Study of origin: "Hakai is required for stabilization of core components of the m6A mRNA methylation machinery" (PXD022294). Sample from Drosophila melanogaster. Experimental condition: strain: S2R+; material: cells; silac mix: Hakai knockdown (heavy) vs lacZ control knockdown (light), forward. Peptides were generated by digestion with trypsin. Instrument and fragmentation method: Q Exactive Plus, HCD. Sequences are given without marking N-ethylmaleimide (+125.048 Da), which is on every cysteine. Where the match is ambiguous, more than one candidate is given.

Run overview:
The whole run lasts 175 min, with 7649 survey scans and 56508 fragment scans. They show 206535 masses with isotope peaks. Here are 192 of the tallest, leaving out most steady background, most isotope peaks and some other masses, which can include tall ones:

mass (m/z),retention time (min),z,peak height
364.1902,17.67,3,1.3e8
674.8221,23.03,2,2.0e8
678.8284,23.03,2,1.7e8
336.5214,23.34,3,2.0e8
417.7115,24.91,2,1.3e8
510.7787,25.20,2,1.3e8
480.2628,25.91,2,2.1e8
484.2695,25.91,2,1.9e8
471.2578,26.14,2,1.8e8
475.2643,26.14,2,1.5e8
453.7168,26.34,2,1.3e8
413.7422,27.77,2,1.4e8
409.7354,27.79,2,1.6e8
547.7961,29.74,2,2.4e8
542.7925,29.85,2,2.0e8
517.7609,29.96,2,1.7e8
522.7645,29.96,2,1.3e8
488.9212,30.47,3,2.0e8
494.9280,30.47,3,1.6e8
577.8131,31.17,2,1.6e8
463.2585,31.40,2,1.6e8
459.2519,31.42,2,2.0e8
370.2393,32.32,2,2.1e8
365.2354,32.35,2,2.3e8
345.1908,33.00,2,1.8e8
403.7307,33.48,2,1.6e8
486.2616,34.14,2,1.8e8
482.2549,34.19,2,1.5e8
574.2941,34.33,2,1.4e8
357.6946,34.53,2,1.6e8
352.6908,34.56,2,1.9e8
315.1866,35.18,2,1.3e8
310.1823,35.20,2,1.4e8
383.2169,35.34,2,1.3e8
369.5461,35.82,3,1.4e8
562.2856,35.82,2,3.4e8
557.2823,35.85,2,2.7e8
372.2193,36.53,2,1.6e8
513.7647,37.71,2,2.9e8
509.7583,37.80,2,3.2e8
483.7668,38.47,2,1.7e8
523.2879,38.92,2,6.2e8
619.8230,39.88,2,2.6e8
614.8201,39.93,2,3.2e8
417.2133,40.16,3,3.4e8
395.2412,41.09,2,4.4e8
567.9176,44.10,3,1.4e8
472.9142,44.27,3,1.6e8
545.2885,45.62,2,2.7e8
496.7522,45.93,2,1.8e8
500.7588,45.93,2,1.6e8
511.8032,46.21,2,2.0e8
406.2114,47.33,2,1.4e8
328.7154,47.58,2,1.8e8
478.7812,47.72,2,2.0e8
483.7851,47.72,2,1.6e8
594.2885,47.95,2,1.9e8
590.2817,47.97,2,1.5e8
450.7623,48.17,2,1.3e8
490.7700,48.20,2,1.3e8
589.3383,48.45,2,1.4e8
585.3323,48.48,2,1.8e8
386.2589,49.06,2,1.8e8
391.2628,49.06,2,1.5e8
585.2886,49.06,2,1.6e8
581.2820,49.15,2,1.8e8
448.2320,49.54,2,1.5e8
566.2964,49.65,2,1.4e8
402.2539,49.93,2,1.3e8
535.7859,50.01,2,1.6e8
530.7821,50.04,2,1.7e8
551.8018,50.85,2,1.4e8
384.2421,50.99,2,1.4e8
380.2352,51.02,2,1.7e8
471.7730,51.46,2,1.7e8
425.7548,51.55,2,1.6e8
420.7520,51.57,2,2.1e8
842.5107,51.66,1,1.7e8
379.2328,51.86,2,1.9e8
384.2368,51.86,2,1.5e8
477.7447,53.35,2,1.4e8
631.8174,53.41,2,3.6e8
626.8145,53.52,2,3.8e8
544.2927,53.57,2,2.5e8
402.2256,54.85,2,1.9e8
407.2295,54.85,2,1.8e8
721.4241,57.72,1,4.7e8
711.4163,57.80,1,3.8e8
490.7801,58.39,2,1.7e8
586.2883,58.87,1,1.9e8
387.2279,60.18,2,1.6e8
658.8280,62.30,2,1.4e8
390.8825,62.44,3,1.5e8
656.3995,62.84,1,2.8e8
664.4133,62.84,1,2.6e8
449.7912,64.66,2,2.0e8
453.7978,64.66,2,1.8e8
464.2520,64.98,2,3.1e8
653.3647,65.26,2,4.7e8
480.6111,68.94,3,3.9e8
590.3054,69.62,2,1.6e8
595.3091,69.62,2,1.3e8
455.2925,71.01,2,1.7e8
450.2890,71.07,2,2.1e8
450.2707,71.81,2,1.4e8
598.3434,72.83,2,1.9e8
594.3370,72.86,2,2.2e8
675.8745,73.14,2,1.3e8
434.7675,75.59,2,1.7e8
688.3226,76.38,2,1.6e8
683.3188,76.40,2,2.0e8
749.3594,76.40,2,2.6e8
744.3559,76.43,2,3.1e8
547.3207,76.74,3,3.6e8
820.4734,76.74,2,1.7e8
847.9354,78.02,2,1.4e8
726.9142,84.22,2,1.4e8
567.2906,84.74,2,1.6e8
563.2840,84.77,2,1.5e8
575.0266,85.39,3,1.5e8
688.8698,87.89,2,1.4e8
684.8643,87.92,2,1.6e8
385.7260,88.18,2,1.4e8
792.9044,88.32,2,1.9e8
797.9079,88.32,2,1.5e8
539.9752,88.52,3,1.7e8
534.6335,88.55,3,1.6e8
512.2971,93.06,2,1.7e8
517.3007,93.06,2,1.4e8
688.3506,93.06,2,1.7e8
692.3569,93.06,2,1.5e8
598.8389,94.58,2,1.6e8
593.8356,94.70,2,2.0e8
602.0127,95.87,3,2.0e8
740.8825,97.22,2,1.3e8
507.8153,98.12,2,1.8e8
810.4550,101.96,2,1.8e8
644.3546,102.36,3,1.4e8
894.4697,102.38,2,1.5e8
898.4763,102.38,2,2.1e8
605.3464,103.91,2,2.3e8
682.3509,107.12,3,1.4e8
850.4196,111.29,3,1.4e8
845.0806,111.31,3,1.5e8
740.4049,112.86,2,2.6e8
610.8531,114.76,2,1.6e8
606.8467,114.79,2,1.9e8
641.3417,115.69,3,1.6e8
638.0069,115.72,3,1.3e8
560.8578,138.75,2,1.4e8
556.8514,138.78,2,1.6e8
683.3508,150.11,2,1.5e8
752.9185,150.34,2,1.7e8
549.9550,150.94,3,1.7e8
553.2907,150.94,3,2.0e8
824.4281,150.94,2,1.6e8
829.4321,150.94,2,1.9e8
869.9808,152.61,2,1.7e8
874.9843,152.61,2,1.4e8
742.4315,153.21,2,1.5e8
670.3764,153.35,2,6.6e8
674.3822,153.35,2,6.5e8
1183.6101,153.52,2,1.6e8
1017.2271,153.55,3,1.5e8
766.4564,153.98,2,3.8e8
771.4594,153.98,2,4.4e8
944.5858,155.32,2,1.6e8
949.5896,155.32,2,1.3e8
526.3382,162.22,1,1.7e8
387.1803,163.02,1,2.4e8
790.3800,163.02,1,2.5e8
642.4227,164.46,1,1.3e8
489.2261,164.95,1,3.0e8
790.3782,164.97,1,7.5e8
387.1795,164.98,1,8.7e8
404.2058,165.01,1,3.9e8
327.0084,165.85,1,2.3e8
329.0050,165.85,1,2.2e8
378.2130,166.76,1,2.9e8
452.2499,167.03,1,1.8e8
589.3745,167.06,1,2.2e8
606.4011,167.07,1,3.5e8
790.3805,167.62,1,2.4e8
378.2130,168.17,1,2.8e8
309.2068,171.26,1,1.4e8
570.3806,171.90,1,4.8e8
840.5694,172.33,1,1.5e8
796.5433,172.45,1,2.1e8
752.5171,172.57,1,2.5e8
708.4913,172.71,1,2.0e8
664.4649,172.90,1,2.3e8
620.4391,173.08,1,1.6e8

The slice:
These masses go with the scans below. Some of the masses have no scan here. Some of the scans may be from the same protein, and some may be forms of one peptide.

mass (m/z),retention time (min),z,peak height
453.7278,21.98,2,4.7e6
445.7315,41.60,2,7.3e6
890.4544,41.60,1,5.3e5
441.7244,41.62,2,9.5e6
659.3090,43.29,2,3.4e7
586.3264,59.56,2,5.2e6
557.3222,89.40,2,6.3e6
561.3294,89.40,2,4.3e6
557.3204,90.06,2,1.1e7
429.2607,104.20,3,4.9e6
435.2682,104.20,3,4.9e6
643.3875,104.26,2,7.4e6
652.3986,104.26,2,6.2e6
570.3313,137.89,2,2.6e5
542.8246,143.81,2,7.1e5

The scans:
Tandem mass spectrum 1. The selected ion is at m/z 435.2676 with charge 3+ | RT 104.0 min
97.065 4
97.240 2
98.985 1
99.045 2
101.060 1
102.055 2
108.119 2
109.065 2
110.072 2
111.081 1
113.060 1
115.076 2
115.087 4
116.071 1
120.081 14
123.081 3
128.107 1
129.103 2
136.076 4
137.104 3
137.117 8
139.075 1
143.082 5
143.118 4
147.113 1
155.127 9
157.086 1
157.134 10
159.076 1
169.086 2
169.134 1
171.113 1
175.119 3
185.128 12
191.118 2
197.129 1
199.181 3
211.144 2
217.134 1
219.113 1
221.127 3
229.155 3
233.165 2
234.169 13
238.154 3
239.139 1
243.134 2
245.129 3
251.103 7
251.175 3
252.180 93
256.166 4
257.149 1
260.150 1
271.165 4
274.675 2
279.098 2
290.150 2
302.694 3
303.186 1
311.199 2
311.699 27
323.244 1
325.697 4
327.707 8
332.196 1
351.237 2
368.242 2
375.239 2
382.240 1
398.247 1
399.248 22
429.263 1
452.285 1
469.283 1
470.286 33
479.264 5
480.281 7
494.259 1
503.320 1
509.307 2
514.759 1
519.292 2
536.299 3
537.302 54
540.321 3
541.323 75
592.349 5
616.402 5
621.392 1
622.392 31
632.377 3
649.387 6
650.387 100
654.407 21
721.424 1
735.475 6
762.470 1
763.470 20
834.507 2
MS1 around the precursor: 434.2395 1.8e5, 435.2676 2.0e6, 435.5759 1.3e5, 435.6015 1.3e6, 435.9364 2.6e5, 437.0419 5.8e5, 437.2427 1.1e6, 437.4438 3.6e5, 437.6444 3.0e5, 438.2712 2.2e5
Interpretation: AR[+10.0083]IEGLLAAFPK[+8.0142]
Match probability: 0.99
Runners-up: nothing close
Identified fragments: 650.387 is b6; 252.180 is y2; 541.323 is y5; 537.302 is b5; 470.286 is y4; 622.392 is a6; 399.248 is y3; 654.407 is y6; 763.470 is b7; 120.081 is imm F; 234.169 is y2-H2O; 185.128 is LA internal; 157.134 is LA-CO internal; 155.127 is y1; 327.707 is y6++; 137.117 is y1-H2O; 480.281 is b4; 735.475 is a7; 143.082 is AA internal; 143.118 is GL-CO internal; 115.087 is AA-CO internal; 256.166 is LAA internal; 271.165 is y5++; 325.697 is b6++; 632.377 is b6-H2O; 238.154 is b2; 221.127 is b2-NH3; 245.129 is FP internal; 243.134 is IE internal; 519.292 is b5-H2O; 351.237 is b3; 191.118 is AF-CO internal; 102.055 is imm E; 290.150 is AAF internal; 509.307 is a5; 834.507 is b8; 171.113 is GL internal; 452.285 is a4; 219.113 is AF internal; 217.134 is FP-CO internal; 260.150 is b5-H2O++; 323.244 is a3; 382.240 is b7++; 429.263 is parent-H2O+++

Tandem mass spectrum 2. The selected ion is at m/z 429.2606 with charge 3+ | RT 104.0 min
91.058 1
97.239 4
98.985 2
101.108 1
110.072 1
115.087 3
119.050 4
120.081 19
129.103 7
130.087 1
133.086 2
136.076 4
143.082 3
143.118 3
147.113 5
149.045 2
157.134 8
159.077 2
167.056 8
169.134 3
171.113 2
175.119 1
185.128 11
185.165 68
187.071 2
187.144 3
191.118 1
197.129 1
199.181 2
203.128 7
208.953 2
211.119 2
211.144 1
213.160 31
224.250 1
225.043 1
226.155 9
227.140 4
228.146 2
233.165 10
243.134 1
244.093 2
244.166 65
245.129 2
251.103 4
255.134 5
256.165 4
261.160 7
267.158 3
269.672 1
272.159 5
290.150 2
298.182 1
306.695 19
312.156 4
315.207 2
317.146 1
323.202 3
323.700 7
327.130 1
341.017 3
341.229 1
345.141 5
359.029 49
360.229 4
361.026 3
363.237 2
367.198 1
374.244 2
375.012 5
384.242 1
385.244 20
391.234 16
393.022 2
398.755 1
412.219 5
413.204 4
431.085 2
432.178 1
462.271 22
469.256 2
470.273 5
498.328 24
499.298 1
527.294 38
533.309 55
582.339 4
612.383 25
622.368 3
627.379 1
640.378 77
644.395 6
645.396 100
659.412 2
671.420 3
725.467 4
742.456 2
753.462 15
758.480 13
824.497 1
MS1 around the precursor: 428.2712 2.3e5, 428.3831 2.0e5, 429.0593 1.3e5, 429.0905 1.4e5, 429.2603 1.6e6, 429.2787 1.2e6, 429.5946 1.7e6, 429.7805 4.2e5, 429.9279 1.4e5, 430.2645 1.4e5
Interpretation: ARIEGLLAAFPK
Match probability: 0.99
Runners-up: nothing close
Identified fragments: 640.378 is b6; 244.166 is y2; 533.309 is y5; 527.294 is b5; 612.383 is a6; 462.271 is y4; 120.081 is imm F; 391.234 is y3; 753.462 is b7; 226.155 is y2-H2O; 323.700 is y6++; 129.103 is y1-H2O; 470.273 is b4; 147.113 is y1; 227.140 is y2-NH3; 725.467 is a7; 256.165 is LAA internal; 267.158 is y5++; 622.368 is b6-H2O; 211.119 is b2-NH3; 228.146 is b2; 742.456 is y7-NH3; 290.150 is AAF internal; 130.087 is y1-NH3; 824.497 is b8; 101.108 is imm K; 341.229 is b3; 499.298 is a5

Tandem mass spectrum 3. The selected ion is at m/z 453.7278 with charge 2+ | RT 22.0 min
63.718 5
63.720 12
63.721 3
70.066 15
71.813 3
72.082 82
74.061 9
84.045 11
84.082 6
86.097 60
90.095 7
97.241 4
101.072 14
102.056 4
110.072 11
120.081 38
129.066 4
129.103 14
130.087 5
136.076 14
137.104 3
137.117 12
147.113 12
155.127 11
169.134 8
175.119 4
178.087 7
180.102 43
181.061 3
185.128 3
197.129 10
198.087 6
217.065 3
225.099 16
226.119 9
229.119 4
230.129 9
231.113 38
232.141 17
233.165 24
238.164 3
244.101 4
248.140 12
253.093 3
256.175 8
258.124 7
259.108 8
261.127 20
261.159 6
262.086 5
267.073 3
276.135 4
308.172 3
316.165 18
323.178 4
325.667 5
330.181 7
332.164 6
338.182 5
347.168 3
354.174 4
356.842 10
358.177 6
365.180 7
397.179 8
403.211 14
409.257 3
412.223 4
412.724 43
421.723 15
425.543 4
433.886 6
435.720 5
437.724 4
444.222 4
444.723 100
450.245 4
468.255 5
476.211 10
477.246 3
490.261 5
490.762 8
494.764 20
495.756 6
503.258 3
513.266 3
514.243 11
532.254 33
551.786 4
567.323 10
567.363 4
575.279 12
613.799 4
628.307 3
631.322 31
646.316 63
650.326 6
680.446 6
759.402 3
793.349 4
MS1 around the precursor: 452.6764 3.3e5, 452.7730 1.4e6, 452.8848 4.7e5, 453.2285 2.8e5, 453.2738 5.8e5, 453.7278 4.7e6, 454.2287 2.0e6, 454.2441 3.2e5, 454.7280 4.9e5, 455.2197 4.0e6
Interpretation: QFVEM[+15.9949]TK[+8.0142]
Match probability: 0.99
Runners-up: nothing close
Identified fragments: 444.723 is parent-H2O++; 72.082 is imm V; 120.081 is imm F; 532.254 is y4; 631.322 is y5; 316.165 is y5++; 403.211 is y3; 101.072 is a1; 137.117 is y1-H2O; 248.140 is a2; 155.127 is y1; 514.243 is y4-H2O; 84.045 is imm E-H2O; 567.323 is y5-CH4SO; 74.061 is imm T; 259.108 is b2-NH3; 256.175 is y2; 258.124 is b2-H2O; 358.177 is b3-NH3; 468.255 is y4-CH4SO; 276.135 is b2; 102.056 is imm E; 238.164 is y2-H2O

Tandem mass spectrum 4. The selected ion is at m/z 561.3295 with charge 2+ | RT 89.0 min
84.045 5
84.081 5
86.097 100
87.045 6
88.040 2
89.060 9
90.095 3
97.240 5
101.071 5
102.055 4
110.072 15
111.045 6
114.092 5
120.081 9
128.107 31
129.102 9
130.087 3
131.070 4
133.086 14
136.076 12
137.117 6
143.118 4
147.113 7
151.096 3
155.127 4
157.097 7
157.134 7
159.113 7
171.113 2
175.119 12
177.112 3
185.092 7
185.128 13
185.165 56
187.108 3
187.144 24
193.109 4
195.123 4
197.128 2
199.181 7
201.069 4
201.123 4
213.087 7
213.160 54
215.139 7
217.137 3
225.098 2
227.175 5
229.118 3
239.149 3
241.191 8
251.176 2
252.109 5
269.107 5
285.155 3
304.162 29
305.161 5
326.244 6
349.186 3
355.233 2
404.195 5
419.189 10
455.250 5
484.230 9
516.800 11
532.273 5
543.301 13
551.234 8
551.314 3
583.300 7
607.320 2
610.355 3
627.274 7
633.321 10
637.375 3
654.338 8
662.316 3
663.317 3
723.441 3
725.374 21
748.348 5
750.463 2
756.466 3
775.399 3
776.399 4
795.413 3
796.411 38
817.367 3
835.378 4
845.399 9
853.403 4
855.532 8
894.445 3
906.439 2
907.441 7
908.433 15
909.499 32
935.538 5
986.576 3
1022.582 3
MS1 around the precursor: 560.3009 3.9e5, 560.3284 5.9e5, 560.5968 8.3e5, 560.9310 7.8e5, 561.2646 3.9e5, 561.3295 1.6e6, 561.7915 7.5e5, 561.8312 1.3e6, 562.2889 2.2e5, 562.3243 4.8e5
Interpretation: VLIAAAVCTK[+8.0142]
Match probability: 0.99
Runners-up: nothing close
Identified fragments: 86.097 is imm L/I; 185.165 is a2; 213.160 is b2; 796.411 is y7; 909.499 is y8; 725.374 is y6; 484.230 is y3; 654.338 is y5; 583.300 is y4; 137.117 is y1-H2O; 326.244 is b3; 455.250 is y8++; 155.127 is y1; 239.149 is y2-NH3; 1022.582 is y9

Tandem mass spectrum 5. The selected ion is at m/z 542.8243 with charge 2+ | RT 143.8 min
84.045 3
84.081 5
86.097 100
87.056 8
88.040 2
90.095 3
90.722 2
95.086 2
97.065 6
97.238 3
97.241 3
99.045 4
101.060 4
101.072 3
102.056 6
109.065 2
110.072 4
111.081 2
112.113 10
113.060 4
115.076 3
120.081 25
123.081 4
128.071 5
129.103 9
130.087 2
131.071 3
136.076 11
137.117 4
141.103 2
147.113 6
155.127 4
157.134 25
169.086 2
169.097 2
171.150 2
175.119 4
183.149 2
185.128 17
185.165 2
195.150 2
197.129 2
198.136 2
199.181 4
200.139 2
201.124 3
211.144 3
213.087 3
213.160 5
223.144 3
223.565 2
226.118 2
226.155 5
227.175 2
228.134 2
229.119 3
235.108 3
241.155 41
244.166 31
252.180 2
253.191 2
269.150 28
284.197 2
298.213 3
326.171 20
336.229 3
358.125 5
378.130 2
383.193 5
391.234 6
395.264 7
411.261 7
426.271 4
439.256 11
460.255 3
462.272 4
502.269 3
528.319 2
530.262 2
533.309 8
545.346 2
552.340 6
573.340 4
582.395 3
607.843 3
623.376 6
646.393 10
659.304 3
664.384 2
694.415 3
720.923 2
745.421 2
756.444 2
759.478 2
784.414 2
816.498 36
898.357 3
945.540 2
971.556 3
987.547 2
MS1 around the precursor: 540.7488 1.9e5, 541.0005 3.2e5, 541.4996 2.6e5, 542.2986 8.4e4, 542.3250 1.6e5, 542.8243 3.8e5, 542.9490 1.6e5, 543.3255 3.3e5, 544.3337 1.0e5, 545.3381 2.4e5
Relative to scan 2, this peptide measures about 201.13 Da lighter. Shared peaks include scan 2's y1, y2, y3, y4 and y5. Shifted by that mass: scan 2's b4 to 269.150 (b2 here), b5 to 326.171 (b3 here), b6 to 439.256 (b4 here), b7 to 552.340 (b5 here), b8 to 623.376 (b6 here).
Interpretation: [+26.0157]-IEGLLAAFPK
Match probability: 0.85
Runners-up: something else [0.15]
Identified fragments: 86.097 is imm L/I; 241.155 is a2; 816.498 is y8; 244.166 is y2; 269.150 is b2; 120.081 is imm F; 157.134 is LA-CO internal; 326.171 is b3; 185.128 is LA internal; 439.256 is b4; 112.113 is a1; 646.393 is y6; 129.103 is y1-H2O; 533.309 is y5; 411.261 is a4; 102.056 is imm E; 391.234 is y3; 623.376 is b6; 147.113 is y1; 552.340 is b5; 84.081 is imm K-NH3; 226.155 is y2-H2O; 462.272 is y4; 199.181 is LL-CO internal; 84.045 is imm E-H2O; 694.415 is b7; 298.213 is LLA internal; 759.478 is y7; 945.540 is y9; 284.197 is GLL internal; 227.175 is LL internal; 130.087 is y1-NH3

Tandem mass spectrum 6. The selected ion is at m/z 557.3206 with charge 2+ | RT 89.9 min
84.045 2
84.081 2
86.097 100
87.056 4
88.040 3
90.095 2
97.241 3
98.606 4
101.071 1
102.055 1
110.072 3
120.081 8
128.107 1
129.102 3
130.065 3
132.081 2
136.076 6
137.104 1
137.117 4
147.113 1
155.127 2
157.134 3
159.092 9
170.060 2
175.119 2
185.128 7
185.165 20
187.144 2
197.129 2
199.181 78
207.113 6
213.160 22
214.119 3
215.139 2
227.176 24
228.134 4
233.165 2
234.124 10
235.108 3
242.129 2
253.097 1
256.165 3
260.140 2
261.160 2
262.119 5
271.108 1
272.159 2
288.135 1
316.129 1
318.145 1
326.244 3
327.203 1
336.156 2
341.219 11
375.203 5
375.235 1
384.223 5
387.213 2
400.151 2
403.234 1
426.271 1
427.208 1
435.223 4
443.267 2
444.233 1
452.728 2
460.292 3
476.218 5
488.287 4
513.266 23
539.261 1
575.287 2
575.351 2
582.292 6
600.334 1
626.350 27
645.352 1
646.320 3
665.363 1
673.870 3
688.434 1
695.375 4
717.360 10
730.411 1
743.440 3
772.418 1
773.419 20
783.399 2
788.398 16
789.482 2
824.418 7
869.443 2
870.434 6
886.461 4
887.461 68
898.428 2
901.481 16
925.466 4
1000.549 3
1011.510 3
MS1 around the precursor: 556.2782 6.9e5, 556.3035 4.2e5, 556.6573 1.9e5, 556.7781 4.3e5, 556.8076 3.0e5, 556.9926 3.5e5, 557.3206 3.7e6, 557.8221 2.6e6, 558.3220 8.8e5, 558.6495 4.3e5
Relative to scan 4, the neutral mass is about 8.02 Da lighter. The peaks in common include that scan's b2 and b3. Moved by the same mass: scan 4's y1 to 147.113, y3 to 476.218, y4 to 575.287, y5 to 646.320, y6 to 717.360.
Interpretation: VLIAAAVCTK
Match probability: 0.99
Runners-up: nothing close
Identified fragments: 86.097 is imm L/I; 213.160 is b2; 185.165 is a2; 901.481 is y8; 788.398 is y7; 717.360 is y6; 476.218 is y3; 129.102 is y1-H2O; 326.244 is b3; 256.165 is IAA internal; 214.119 is AAA internal; 646.320 is y5; 575.287 is y4; 84.081 is imm K-NH3; 327.203 is IAAA internal; 147.113 is y1

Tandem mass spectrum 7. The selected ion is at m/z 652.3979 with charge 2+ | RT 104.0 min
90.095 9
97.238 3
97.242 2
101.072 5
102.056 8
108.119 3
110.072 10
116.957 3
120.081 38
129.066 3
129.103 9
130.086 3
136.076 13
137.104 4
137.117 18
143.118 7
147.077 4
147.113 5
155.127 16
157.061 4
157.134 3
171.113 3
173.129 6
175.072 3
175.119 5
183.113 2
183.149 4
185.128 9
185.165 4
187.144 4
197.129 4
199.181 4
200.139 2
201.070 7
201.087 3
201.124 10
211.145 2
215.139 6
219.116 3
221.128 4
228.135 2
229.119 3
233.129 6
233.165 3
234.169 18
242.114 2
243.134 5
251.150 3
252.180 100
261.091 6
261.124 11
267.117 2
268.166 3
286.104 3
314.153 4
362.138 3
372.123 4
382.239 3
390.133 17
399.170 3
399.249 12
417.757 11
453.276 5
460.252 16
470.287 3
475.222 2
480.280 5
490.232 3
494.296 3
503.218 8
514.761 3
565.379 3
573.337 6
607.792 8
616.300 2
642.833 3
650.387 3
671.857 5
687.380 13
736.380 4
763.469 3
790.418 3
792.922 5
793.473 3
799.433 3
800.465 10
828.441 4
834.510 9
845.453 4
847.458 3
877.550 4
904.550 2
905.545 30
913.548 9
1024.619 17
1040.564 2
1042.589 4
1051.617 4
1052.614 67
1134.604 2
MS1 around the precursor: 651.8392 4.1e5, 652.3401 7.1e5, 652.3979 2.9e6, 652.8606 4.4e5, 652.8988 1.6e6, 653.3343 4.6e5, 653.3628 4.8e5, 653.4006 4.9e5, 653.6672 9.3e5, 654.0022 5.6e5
Same neutral mass as scan 1, in a different charge state and at about the same time. Shared peaks include that scan's b6, b7, b7++, b8, y1, y2, y3 and y4.
Interpretation: AR[+10.0083]IEGLLAAFPK[+8.0142]
Match probability: 0.99
Runners-up: nothing close
Identified fragments: 252.180 is y2; 1052.614 is b10; 120.081 is imm F; 905.545 is b9; 234.169 is y2-H2O; 137.117 is y1-H2O; 1024.619 is a10; 155.127 is y1; 399.249 is y3; 417.757 is b8++; 185.128 is LA internal; 834.510 is b8; 102.056 is imm E; 143.118 is GL-CO internal; 215.139 is IE-CO internal; 480.280 is b4; 453.276 is b9++; 243.134 is IE internal; 221.128 is b2-NH3; 877.550 is a9; 763.469 is b7; 157.134 is LA-CO internal; 470.287 is y4; 382.239 is b7++; 171.113 is GL internal; 650.387 is b6

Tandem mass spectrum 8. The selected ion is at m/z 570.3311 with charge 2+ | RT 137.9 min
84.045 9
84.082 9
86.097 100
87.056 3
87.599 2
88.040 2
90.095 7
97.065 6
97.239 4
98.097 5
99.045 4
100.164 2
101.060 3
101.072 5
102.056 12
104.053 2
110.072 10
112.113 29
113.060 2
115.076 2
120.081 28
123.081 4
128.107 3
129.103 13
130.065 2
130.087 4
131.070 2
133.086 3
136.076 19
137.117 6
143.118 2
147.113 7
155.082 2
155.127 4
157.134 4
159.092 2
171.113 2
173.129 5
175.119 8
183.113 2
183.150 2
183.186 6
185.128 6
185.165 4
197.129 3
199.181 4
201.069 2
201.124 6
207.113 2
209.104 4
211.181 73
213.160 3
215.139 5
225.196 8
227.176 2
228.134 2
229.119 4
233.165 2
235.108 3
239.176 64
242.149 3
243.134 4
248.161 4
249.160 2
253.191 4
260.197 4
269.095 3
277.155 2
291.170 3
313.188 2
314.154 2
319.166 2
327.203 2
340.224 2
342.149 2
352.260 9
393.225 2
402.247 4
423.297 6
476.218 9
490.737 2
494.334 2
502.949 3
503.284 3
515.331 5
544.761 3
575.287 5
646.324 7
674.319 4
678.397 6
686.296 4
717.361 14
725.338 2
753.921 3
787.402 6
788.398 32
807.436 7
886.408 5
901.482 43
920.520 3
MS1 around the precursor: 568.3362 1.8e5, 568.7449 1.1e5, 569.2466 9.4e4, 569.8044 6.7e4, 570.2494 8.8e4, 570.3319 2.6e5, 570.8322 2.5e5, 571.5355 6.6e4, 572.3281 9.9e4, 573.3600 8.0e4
Against scan 6, the neutral mass is about 26.02 Da heavier. Recurring here: scan 6's y1, y3, y4, y5, y6, y7 and y8. Moved by the same mass: scan 6's b2 to 239.176, b3 to 352.260.
Interpretation: [+26.0157]-VLIAAAVCTK
Match probability: 0.85
Runners-up: something else [0.15]
Identified fragments: 86.097 is imm L/I; 211.181 is a2; 239.176 is b2; 901.482 is y8; 788.398 is y7; 717.361 is y6; 129.103 is y1-H2O; 476.218 is y3; 352.260 is b3; 84.082 is imm K-NH3; 646.324 is y5; 147.113 is y1; 185.128 is IA internal; 423.297 is b4; 575.287 is y4; 98.097 is a1; 199.181 is LI-CO internal; 157.134 is IA-CO internal; 130.087 is y1-NH3; 248.161 is y2; 242.149 is AAV internal; 327.203 is IAAA internal; 494.334 is b5; 227.176 is LI internal; 313.188 is AAAV internal; 171.113 is AV internal; 143.118 is AV-CO internal

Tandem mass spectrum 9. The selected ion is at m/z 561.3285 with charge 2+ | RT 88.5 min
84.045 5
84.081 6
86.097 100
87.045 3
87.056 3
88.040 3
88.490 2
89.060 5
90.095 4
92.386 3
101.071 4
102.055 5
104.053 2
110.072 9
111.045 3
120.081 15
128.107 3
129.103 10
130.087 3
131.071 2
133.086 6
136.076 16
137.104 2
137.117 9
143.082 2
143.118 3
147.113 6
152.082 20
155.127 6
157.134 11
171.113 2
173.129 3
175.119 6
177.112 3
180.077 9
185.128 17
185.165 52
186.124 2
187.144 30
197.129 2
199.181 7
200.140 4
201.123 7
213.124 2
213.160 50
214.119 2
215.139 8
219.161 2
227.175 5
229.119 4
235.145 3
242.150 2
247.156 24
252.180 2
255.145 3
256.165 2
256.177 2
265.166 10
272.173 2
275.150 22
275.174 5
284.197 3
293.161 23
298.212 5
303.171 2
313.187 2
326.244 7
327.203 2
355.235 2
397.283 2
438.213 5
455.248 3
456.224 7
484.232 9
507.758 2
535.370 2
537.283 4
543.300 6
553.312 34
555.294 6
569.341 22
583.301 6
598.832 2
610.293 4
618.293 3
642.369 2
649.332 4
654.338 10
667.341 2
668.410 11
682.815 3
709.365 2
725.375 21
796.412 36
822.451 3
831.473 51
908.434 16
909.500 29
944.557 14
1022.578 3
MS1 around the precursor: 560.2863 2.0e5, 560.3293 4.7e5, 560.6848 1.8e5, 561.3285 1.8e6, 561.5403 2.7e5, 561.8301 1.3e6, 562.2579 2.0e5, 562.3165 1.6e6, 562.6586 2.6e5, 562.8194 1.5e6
The same precursor as scan 4 and at about the same time. Shared peaks include that scan's y3, y4, y5, y6, y7, y8, y8++ and y9.
Interpretation: VLIAAAVCTK[+8.0142]
Match probability: 0.99
Runners-up: nothing close
Identified fragments: 86.097 is imm L/I; 185.165 is a2; 213.160 is b2; 796.412 is y7; 909.500 is y8; 725.375 is y6; 654.338 is y5; 137.117 is y1-H2O; 484.232 is y3; 326.244 is b3; 155.127 is y1; 583.301 is y4; 298.212 is LIA internal; 1022.578 is y9; 455.248 is y8++; 242.150 is AAV internal; 214.119 is AAA internal; 313.187 is AAAV internal; 256.165 is IAA internal; 256.177 is y2; 397.283 is b4; 327.203 is IAAA internal

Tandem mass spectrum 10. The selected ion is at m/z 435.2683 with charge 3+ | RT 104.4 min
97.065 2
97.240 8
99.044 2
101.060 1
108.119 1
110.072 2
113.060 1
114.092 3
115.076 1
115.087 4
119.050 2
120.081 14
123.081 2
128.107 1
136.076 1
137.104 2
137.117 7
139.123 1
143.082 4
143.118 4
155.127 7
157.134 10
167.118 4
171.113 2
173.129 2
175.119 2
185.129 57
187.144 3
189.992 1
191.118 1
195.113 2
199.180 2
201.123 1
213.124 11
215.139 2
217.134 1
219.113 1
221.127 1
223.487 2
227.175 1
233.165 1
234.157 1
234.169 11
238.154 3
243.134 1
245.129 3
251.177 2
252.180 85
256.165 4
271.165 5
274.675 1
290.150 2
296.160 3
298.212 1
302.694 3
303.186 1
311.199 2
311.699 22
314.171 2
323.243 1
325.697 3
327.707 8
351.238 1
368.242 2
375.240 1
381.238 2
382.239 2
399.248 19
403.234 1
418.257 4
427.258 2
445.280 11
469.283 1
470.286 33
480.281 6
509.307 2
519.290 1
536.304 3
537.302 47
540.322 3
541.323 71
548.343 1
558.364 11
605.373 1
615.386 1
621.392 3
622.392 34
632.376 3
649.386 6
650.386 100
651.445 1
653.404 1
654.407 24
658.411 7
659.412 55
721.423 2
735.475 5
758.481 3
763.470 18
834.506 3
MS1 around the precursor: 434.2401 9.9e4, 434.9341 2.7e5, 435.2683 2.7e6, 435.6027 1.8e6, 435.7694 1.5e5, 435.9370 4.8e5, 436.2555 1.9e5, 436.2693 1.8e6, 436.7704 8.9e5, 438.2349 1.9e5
The same neutral mass as scan 7, at another charge and at about the same time. Shared peaks include scan 7's b6, b7, b7++, b8, y1, y2, y3 and y4.
Interpretation: AR[+10.0083]IEGLLAAFPK[+8.0142]
Match probability: 0.99
Runners-up: nothing close
Identified fragments: 650.386 is b6; 252.180 is y2; 541.323 is y5; 185.129 is LA internal; 537.302 is b5; 622.392 is a6; 470.286 is y4; 654.407 is y6; 399.248 is y3; 763.470 is b7; 120.081 is imm F; 234.169 is y2-H2O; 157.134 is LA-CO internal; 327.707 is y6++; 155.127 is y1; 137.117 is y1-H2O; 480.281 is b4; 735.475 is a7; 271.165 is y5++; 115.087 is AA-CO internal; 256.165 is LAA internal; 167.118 is b3-H2O++; 143.082 is AA internal; 143.118 is GL-CO internal; 834.506 is b8; 632.376 is b6-H2O; 238.154 is b2; 245.129 is FP internal; 325.697 is b6++; 199.180 is LL-CO internal; 215.139 is IE-CO internal; 382.239 is b7++; 171.113 is GL internal; 509.307 is a5; 381.238 is y3-H2O; 290.150 is AAF internal; 221.127 is b2-NH3; 519.290 is b5-H2O; 323.243 is a3; 298.212 is LLA internal; 219.113 is AF internal; 217.134 is FP-CO internal; 351.238 is b3; 243.134 is IE internal; 191.118 is AF-CO internal; 227.175 is LL internal; 403.234 is LAAF internal

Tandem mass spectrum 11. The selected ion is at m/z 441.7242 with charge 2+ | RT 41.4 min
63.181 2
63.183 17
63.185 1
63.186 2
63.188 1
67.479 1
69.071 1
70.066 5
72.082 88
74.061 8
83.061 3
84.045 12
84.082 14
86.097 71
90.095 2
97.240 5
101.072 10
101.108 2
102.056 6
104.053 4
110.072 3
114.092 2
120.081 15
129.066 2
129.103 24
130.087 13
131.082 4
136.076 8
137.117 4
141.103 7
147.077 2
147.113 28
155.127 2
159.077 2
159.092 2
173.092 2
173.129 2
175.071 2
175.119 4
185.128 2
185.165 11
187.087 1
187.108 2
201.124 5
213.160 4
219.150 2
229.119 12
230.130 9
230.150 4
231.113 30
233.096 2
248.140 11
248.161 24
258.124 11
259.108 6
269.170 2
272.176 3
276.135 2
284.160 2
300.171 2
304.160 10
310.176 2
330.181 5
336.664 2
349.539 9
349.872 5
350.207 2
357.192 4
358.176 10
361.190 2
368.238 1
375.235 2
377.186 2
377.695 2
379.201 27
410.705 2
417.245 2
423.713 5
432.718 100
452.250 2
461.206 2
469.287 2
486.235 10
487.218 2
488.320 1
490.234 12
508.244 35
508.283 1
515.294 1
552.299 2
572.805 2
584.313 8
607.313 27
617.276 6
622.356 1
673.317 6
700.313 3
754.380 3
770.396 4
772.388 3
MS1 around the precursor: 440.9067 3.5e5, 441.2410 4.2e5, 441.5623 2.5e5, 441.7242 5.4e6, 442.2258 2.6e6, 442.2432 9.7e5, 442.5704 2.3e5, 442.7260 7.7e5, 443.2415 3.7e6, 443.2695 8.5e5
Compared with scan 3, the neutral mass is about 24.01 Da lighter. Shared peaks include scan 3's b2. Moved by the same mass, divided by the ion's charge: that scan's y3 to 379.201, y4 to 508.244, y5 to 607.313, y5++ to 304.160.
Interpretation: QFVEMTK
Match probability: 0.99
Runners-up: nothing close
Identified fragments: 432.718 is parent-H2O++; 72.082 is imm V; 508.244 is y4; 147.113 is y1; 607.313 is y5; 379.201 is y3; 248.161 is y2; 129.103 is y1-H2O; 120.081 is imm F; 84.082 is imm K-NH3; 130.087 is y1-NH3; 490.234 is y4-H2O; 84.045 is imm E-H2O; 229.119 is VE internal; 258.124 is b2-H2O; 248.140 is a2; 486.235 is b4-H2O; 101.072 is a1; 304.160 is y5++; 358.176 is b3-NH3; 74.061 is imm T; 259.108 is b2-NH3; 617.276 is b5-H2O; 102.056 is imm E; 201.124 is VE-CO internal; 230.150 is y2-H2O; 104.053 is imm M; 357.192 is b3-H2O; 754.380 is y6; 487.218 is b4-NH3; 276.135 is b2; 101.108 is imm K; 233.096 is MT internal; 377.695 is y6++; 361.190 is y3-H2O; 461.206 is VEMT internal

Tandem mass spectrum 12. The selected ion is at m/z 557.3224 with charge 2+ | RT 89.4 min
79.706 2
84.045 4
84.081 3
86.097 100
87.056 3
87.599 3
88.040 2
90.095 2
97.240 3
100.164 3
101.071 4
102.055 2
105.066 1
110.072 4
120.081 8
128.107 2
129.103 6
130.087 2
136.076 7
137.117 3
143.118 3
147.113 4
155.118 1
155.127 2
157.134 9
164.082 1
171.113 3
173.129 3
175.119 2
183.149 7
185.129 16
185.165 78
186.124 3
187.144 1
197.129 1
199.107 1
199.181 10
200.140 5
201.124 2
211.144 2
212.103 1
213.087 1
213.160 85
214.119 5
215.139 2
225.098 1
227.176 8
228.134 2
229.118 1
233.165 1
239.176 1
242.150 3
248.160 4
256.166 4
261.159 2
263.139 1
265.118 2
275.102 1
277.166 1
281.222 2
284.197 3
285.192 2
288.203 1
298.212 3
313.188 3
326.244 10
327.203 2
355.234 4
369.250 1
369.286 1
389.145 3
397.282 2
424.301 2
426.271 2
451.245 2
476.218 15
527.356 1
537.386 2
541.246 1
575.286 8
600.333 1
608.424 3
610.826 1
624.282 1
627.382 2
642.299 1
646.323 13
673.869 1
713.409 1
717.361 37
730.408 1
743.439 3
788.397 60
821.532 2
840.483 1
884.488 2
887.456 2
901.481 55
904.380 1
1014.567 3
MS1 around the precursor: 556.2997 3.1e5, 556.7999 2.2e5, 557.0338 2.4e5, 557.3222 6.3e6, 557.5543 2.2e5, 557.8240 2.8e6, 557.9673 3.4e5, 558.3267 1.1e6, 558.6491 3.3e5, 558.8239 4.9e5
The same precursor as scan 6. Recurring here: that scan's b3, y1, y3, y4, y5, y6, y7 and y8.
Interpretation: VLIAAAVCTK
Match probability: 0.99
Runners-up: nothing close
Identified fragments: 86.097 is imm L/I; 213.160 is b2; 185.165 is a2; 788.397 is y7; 901.481 is y8; 717.361 is y6; 185.129 is IA internal; 476.218 is y3; 646.323 is y5; 326.244 is b3; 199.181 is LI-CO internal; 157.134 is IA-CO internal; 227.176 is LI internal; 575.286 is y4; 129.103 is y1-H2O; 214.119 is AAA internal; 147.113 is y1; 248.160 is y2; 256.166 is IAA internal; 298.212 is LIA internal; 143.118 is AV-CO internal; 1014.567 is y9; 242.150 is AAV internal; 313.188 is AAAV internal; 84.081 is imm K-NH3; 171.113 is AV internal; 451.245 is y8++; 327.203 is IAAA internal; 397.282 is b4; 130.087 is y1-NH3; 369.250 is LIAA internal; 369.286 is a4

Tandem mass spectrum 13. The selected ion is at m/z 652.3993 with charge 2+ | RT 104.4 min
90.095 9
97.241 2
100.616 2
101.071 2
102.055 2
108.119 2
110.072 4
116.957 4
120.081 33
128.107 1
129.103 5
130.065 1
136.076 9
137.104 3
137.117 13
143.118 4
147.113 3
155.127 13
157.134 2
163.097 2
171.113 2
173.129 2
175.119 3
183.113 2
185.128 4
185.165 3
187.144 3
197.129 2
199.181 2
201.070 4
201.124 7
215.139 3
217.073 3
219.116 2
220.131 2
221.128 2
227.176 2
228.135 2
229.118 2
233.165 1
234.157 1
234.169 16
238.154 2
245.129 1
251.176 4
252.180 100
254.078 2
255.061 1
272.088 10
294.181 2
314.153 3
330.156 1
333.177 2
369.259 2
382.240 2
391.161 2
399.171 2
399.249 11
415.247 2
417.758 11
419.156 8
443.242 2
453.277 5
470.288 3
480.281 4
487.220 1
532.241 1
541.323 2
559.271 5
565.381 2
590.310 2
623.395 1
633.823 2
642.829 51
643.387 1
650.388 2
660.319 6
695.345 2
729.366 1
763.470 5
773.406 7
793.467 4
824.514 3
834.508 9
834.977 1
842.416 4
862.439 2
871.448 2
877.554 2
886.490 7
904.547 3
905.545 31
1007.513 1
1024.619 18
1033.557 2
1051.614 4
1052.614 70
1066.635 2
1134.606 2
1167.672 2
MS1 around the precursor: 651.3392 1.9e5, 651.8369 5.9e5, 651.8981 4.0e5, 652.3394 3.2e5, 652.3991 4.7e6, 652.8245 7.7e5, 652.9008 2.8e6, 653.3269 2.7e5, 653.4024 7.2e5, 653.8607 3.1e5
The same neutral mass as scan 10, in a different charge state and at about the same time. The peaks in common include that scan's b7, b7++, b8, y1, y2, y3, y4 and y5.
Interpretation: AR[+10.0083]IEGLLAAFPK[+8.0142]
Match probability: 0.99
Runners-up: nothing close
Identified fragments: 252.180 is y2; 1052.614 is b10; 120.081 is imm F; 905.545 is b9; 1024.619 is a10; 234.169 is y2-H2O; 155.127 is y1; 137.117 is y1-H2O; 399.249 is y3; 417.758 is b8++; 834.508 is b8; 453.277 is b9++; 763.470 is b7; 143.118 is GL-CO internal; 185.128 is LA internal; 480.281 is b4; 824.514 is y8; 470.288 is y4; 102.055 is imm E; 171.113 is GL internal; 877.554 is a9; 541.323 is y5; 221.128 is b2-NH3; 1066.635 is y10; 227.176 is LL internal; 382.240 is b7++; 157.134 is LA-CO internal; 650.388 is b6; 238.154 is b2; 199.181 is LL-CO internal; 245.129 is FP internal; 643.387 is parent-H2O++

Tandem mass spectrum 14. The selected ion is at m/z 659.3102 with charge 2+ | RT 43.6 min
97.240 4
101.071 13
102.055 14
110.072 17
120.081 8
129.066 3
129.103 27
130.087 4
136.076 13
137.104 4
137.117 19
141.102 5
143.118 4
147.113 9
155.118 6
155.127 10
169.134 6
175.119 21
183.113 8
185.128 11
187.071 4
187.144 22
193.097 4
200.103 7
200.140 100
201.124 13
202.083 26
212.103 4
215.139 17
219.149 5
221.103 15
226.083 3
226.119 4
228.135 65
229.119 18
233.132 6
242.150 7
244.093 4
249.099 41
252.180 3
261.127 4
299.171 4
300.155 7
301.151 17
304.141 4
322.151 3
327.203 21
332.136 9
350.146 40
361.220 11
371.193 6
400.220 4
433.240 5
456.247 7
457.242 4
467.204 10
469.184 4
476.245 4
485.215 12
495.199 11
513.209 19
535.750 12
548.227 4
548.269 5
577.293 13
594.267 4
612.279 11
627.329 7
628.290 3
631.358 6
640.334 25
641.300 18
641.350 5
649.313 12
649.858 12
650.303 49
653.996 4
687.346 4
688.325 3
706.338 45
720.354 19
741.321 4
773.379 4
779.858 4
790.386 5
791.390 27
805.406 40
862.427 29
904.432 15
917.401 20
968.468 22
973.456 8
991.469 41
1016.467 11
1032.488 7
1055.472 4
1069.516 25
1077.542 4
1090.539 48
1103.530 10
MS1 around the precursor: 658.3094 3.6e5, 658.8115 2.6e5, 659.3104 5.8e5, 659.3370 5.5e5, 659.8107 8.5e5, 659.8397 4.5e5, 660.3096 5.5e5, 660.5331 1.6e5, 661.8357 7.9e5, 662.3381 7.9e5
Interpretation: [-17.0265]-QHTYVETDSVR
Match probability: 0.99
Runners-up: nothing close
Identified fragments: 650.303 is parent-H2O++; 706.338 is y6; 249.099 is b2; 805.406 is y7; 350.146 is b3; 1069.516 is y9; 968.468 is y8; 175.119 is y1; 513.209 is b4; 110.072 is imm H; 221.103 is a2; 102.055 is imm E; 136.076 is imm Y; 101.071 is imm Q; 577.293 is y5; 485.215 is a4; 361.220 is y3; 495.199 is b4-H2O; 612.279 is b5; 332.136 is b3-H2O; 476.245 is y4; 594.267 is b5-H2O; 741.321 is b6; 688.325 is y6-H2O; 322.151 is a3

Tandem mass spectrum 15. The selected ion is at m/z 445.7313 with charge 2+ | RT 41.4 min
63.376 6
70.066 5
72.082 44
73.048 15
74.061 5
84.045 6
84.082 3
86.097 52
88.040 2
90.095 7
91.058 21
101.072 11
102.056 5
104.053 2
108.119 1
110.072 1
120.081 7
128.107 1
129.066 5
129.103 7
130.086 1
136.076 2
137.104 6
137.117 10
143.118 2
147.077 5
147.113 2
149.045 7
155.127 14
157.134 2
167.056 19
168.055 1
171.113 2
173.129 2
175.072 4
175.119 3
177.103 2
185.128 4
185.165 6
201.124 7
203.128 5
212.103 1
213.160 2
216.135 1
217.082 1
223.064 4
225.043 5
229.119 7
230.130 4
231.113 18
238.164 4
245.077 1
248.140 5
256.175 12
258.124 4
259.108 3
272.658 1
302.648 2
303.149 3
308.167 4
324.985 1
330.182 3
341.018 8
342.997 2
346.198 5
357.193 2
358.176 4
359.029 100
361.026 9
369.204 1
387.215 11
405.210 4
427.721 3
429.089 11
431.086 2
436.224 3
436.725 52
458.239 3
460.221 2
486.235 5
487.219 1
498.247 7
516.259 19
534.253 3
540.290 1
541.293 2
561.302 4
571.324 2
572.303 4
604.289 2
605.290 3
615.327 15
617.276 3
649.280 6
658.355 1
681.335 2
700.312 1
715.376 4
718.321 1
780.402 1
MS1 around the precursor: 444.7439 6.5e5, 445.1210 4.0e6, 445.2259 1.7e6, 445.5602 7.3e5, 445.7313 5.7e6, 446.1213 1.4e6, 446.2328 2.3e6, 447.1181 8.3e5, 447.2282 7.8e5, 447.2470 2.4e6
Relative to scan 11, this peptide measures about 8.01 Da heavier. Moved by the same mass: that scan's y1 to 155.127, y2 to 256.175, y3 to 387.215, y4 to 516.259, y5 to 615.327.
Interpretation: QFVEMTK[+8.0142]
Match probability: 0.99
Runners-up: nothing close
Identified fragments: 436.725 is parent-H2O++; 72.082 is imm V; 516.259 is y4; 615.327 is y5; 155.127 is y1; 256.175 is y2; 101.072 is a1; 387.215 is y3; 137.117 is y1-H2O; 498.247 is y4-H2O; 120.081 is imm F; 84.045 is imm E-H2O; 248.140 is a2; 102.056 is imm E; 486.235 is b4-H2O; 74.061 is imm T; 358.176 is b3-NH3; 308.167 is y5++; 258.124 is b2-H2O; 238.164 is y2-H2O; 259.108 is b2-NH3; 617.276 is b5-H2O; 104.053 is imm M; 357.193 is b3-H2O; 487.219 is b4-NH3; 369.204 is y3-H2O; 718.321 is b6-H2O

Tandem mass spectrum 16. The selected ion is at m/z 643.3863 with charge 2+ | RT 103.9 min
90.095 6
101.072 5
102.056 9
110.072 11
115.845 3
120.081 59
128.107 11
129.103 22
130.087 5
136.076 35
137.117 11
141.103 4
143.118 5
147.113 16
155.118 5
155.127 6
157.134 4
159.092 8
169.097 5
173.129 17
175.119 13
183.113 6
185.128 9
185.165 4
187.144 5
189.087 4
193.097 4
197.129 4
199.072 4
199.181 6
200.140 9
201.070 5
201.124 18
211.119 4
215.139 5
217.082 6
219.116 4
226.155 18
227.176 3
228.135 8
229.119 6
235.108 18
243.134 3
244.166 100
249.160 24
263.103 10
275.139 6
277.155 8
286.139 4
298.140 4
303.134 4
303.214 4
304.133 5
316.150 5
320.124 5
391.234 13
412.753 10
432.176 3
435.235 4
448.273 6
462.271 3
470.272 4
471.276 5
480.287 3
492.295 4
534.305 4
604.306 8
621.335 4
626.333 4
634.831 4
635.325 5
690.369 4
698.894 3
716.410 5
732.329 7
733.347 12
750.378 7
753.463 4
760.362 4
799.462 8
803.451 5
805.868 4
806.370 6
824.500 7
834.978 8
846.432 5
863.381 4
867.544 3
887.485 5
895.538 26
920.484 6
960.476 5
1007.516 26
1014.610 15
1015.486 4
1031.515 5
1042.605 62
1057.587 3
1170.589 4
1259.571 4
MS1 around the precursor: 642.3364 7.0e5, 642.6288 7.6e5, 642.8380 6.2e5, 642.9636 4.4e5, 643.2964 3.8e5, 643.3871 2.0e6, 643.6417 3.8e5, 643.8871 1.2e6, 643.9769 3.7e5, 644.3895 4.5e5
The same neutral mass as scan 2, in a different charge state and at about the same time. The peaks in common include that scan's b4, b7, b8, y1, y2, y3 and y4.
Interpretation: ARIEGLLAAFPK
Match probability: 0.99
Runners-up: nothing close
Identified fragments: 244.166 is y2; 1042.605 is b10; 120.081 is imm F; 895.538 is b9; 129.103 is y1-H2O; 226.155 is y2-H2O; 147.113 is y1; 1014.610 is a10; 391.234 is y3; 412.753 is b8++; 102.056 is imm E; 824.500 is b8; 448.273 is b9++; 130.087 is y1-NH3; 470.272 is b4; 753.463 is b7; 211.119 is b2-NH3; 867.544 is a9; 462.271 is y4

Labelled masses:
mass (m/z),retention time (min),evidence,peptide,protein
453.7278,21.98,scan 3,QFVEM[+15.9949]TK[+8.0142],deltaCOP
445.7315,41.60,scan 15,QFVEMTK[+8.0142],deltaCOP
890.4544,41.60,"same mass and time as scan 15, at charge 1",QFVEMTK[+8.0142],deltaCOP
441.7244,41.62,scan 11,QFVEMTK,deltaCOP
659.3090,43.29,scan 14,[-17.0265]-QHTYVETDSVR,deltaCOP
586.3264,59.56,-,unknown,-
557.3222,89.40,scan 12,VLIAAAVCTK,deltaCOP
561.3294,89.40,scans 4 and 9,VLIAAAVCTK[+8.0142],deltaCOP
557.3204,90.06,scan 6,VLIAAAVCTK,deltaCOP
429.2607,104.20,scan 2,ARIEGLLAAFPK,deltaCOP
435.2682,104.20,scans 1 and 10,AR[+10.0083]IEGLLAAFPK[+8.0142],deltaCOP
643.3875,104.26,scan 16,ARIEGLLAAFPK,deltaCOP
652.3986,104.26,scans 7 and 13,AR[+10.0083]IEGLLAAFPK[+8.0142],deltaCOP
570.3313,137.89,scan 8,[+26.0157]-VLIAAAVCTK,deltaCOP
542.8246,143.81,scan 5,[+26.0157]-IEGLLAAFPK,deltaCOP

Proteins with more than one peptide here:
- Scans 1, 2, 3, 4, 5, 6, 7, 8, 9, 10, 11, 12, 13, 14, 15 and 16: 5 peptides of Coatomer subunit delta (deltaCOP, Q9W555). These scans cover residues 2-11, 20-38 and 45-55 of its 532 residues.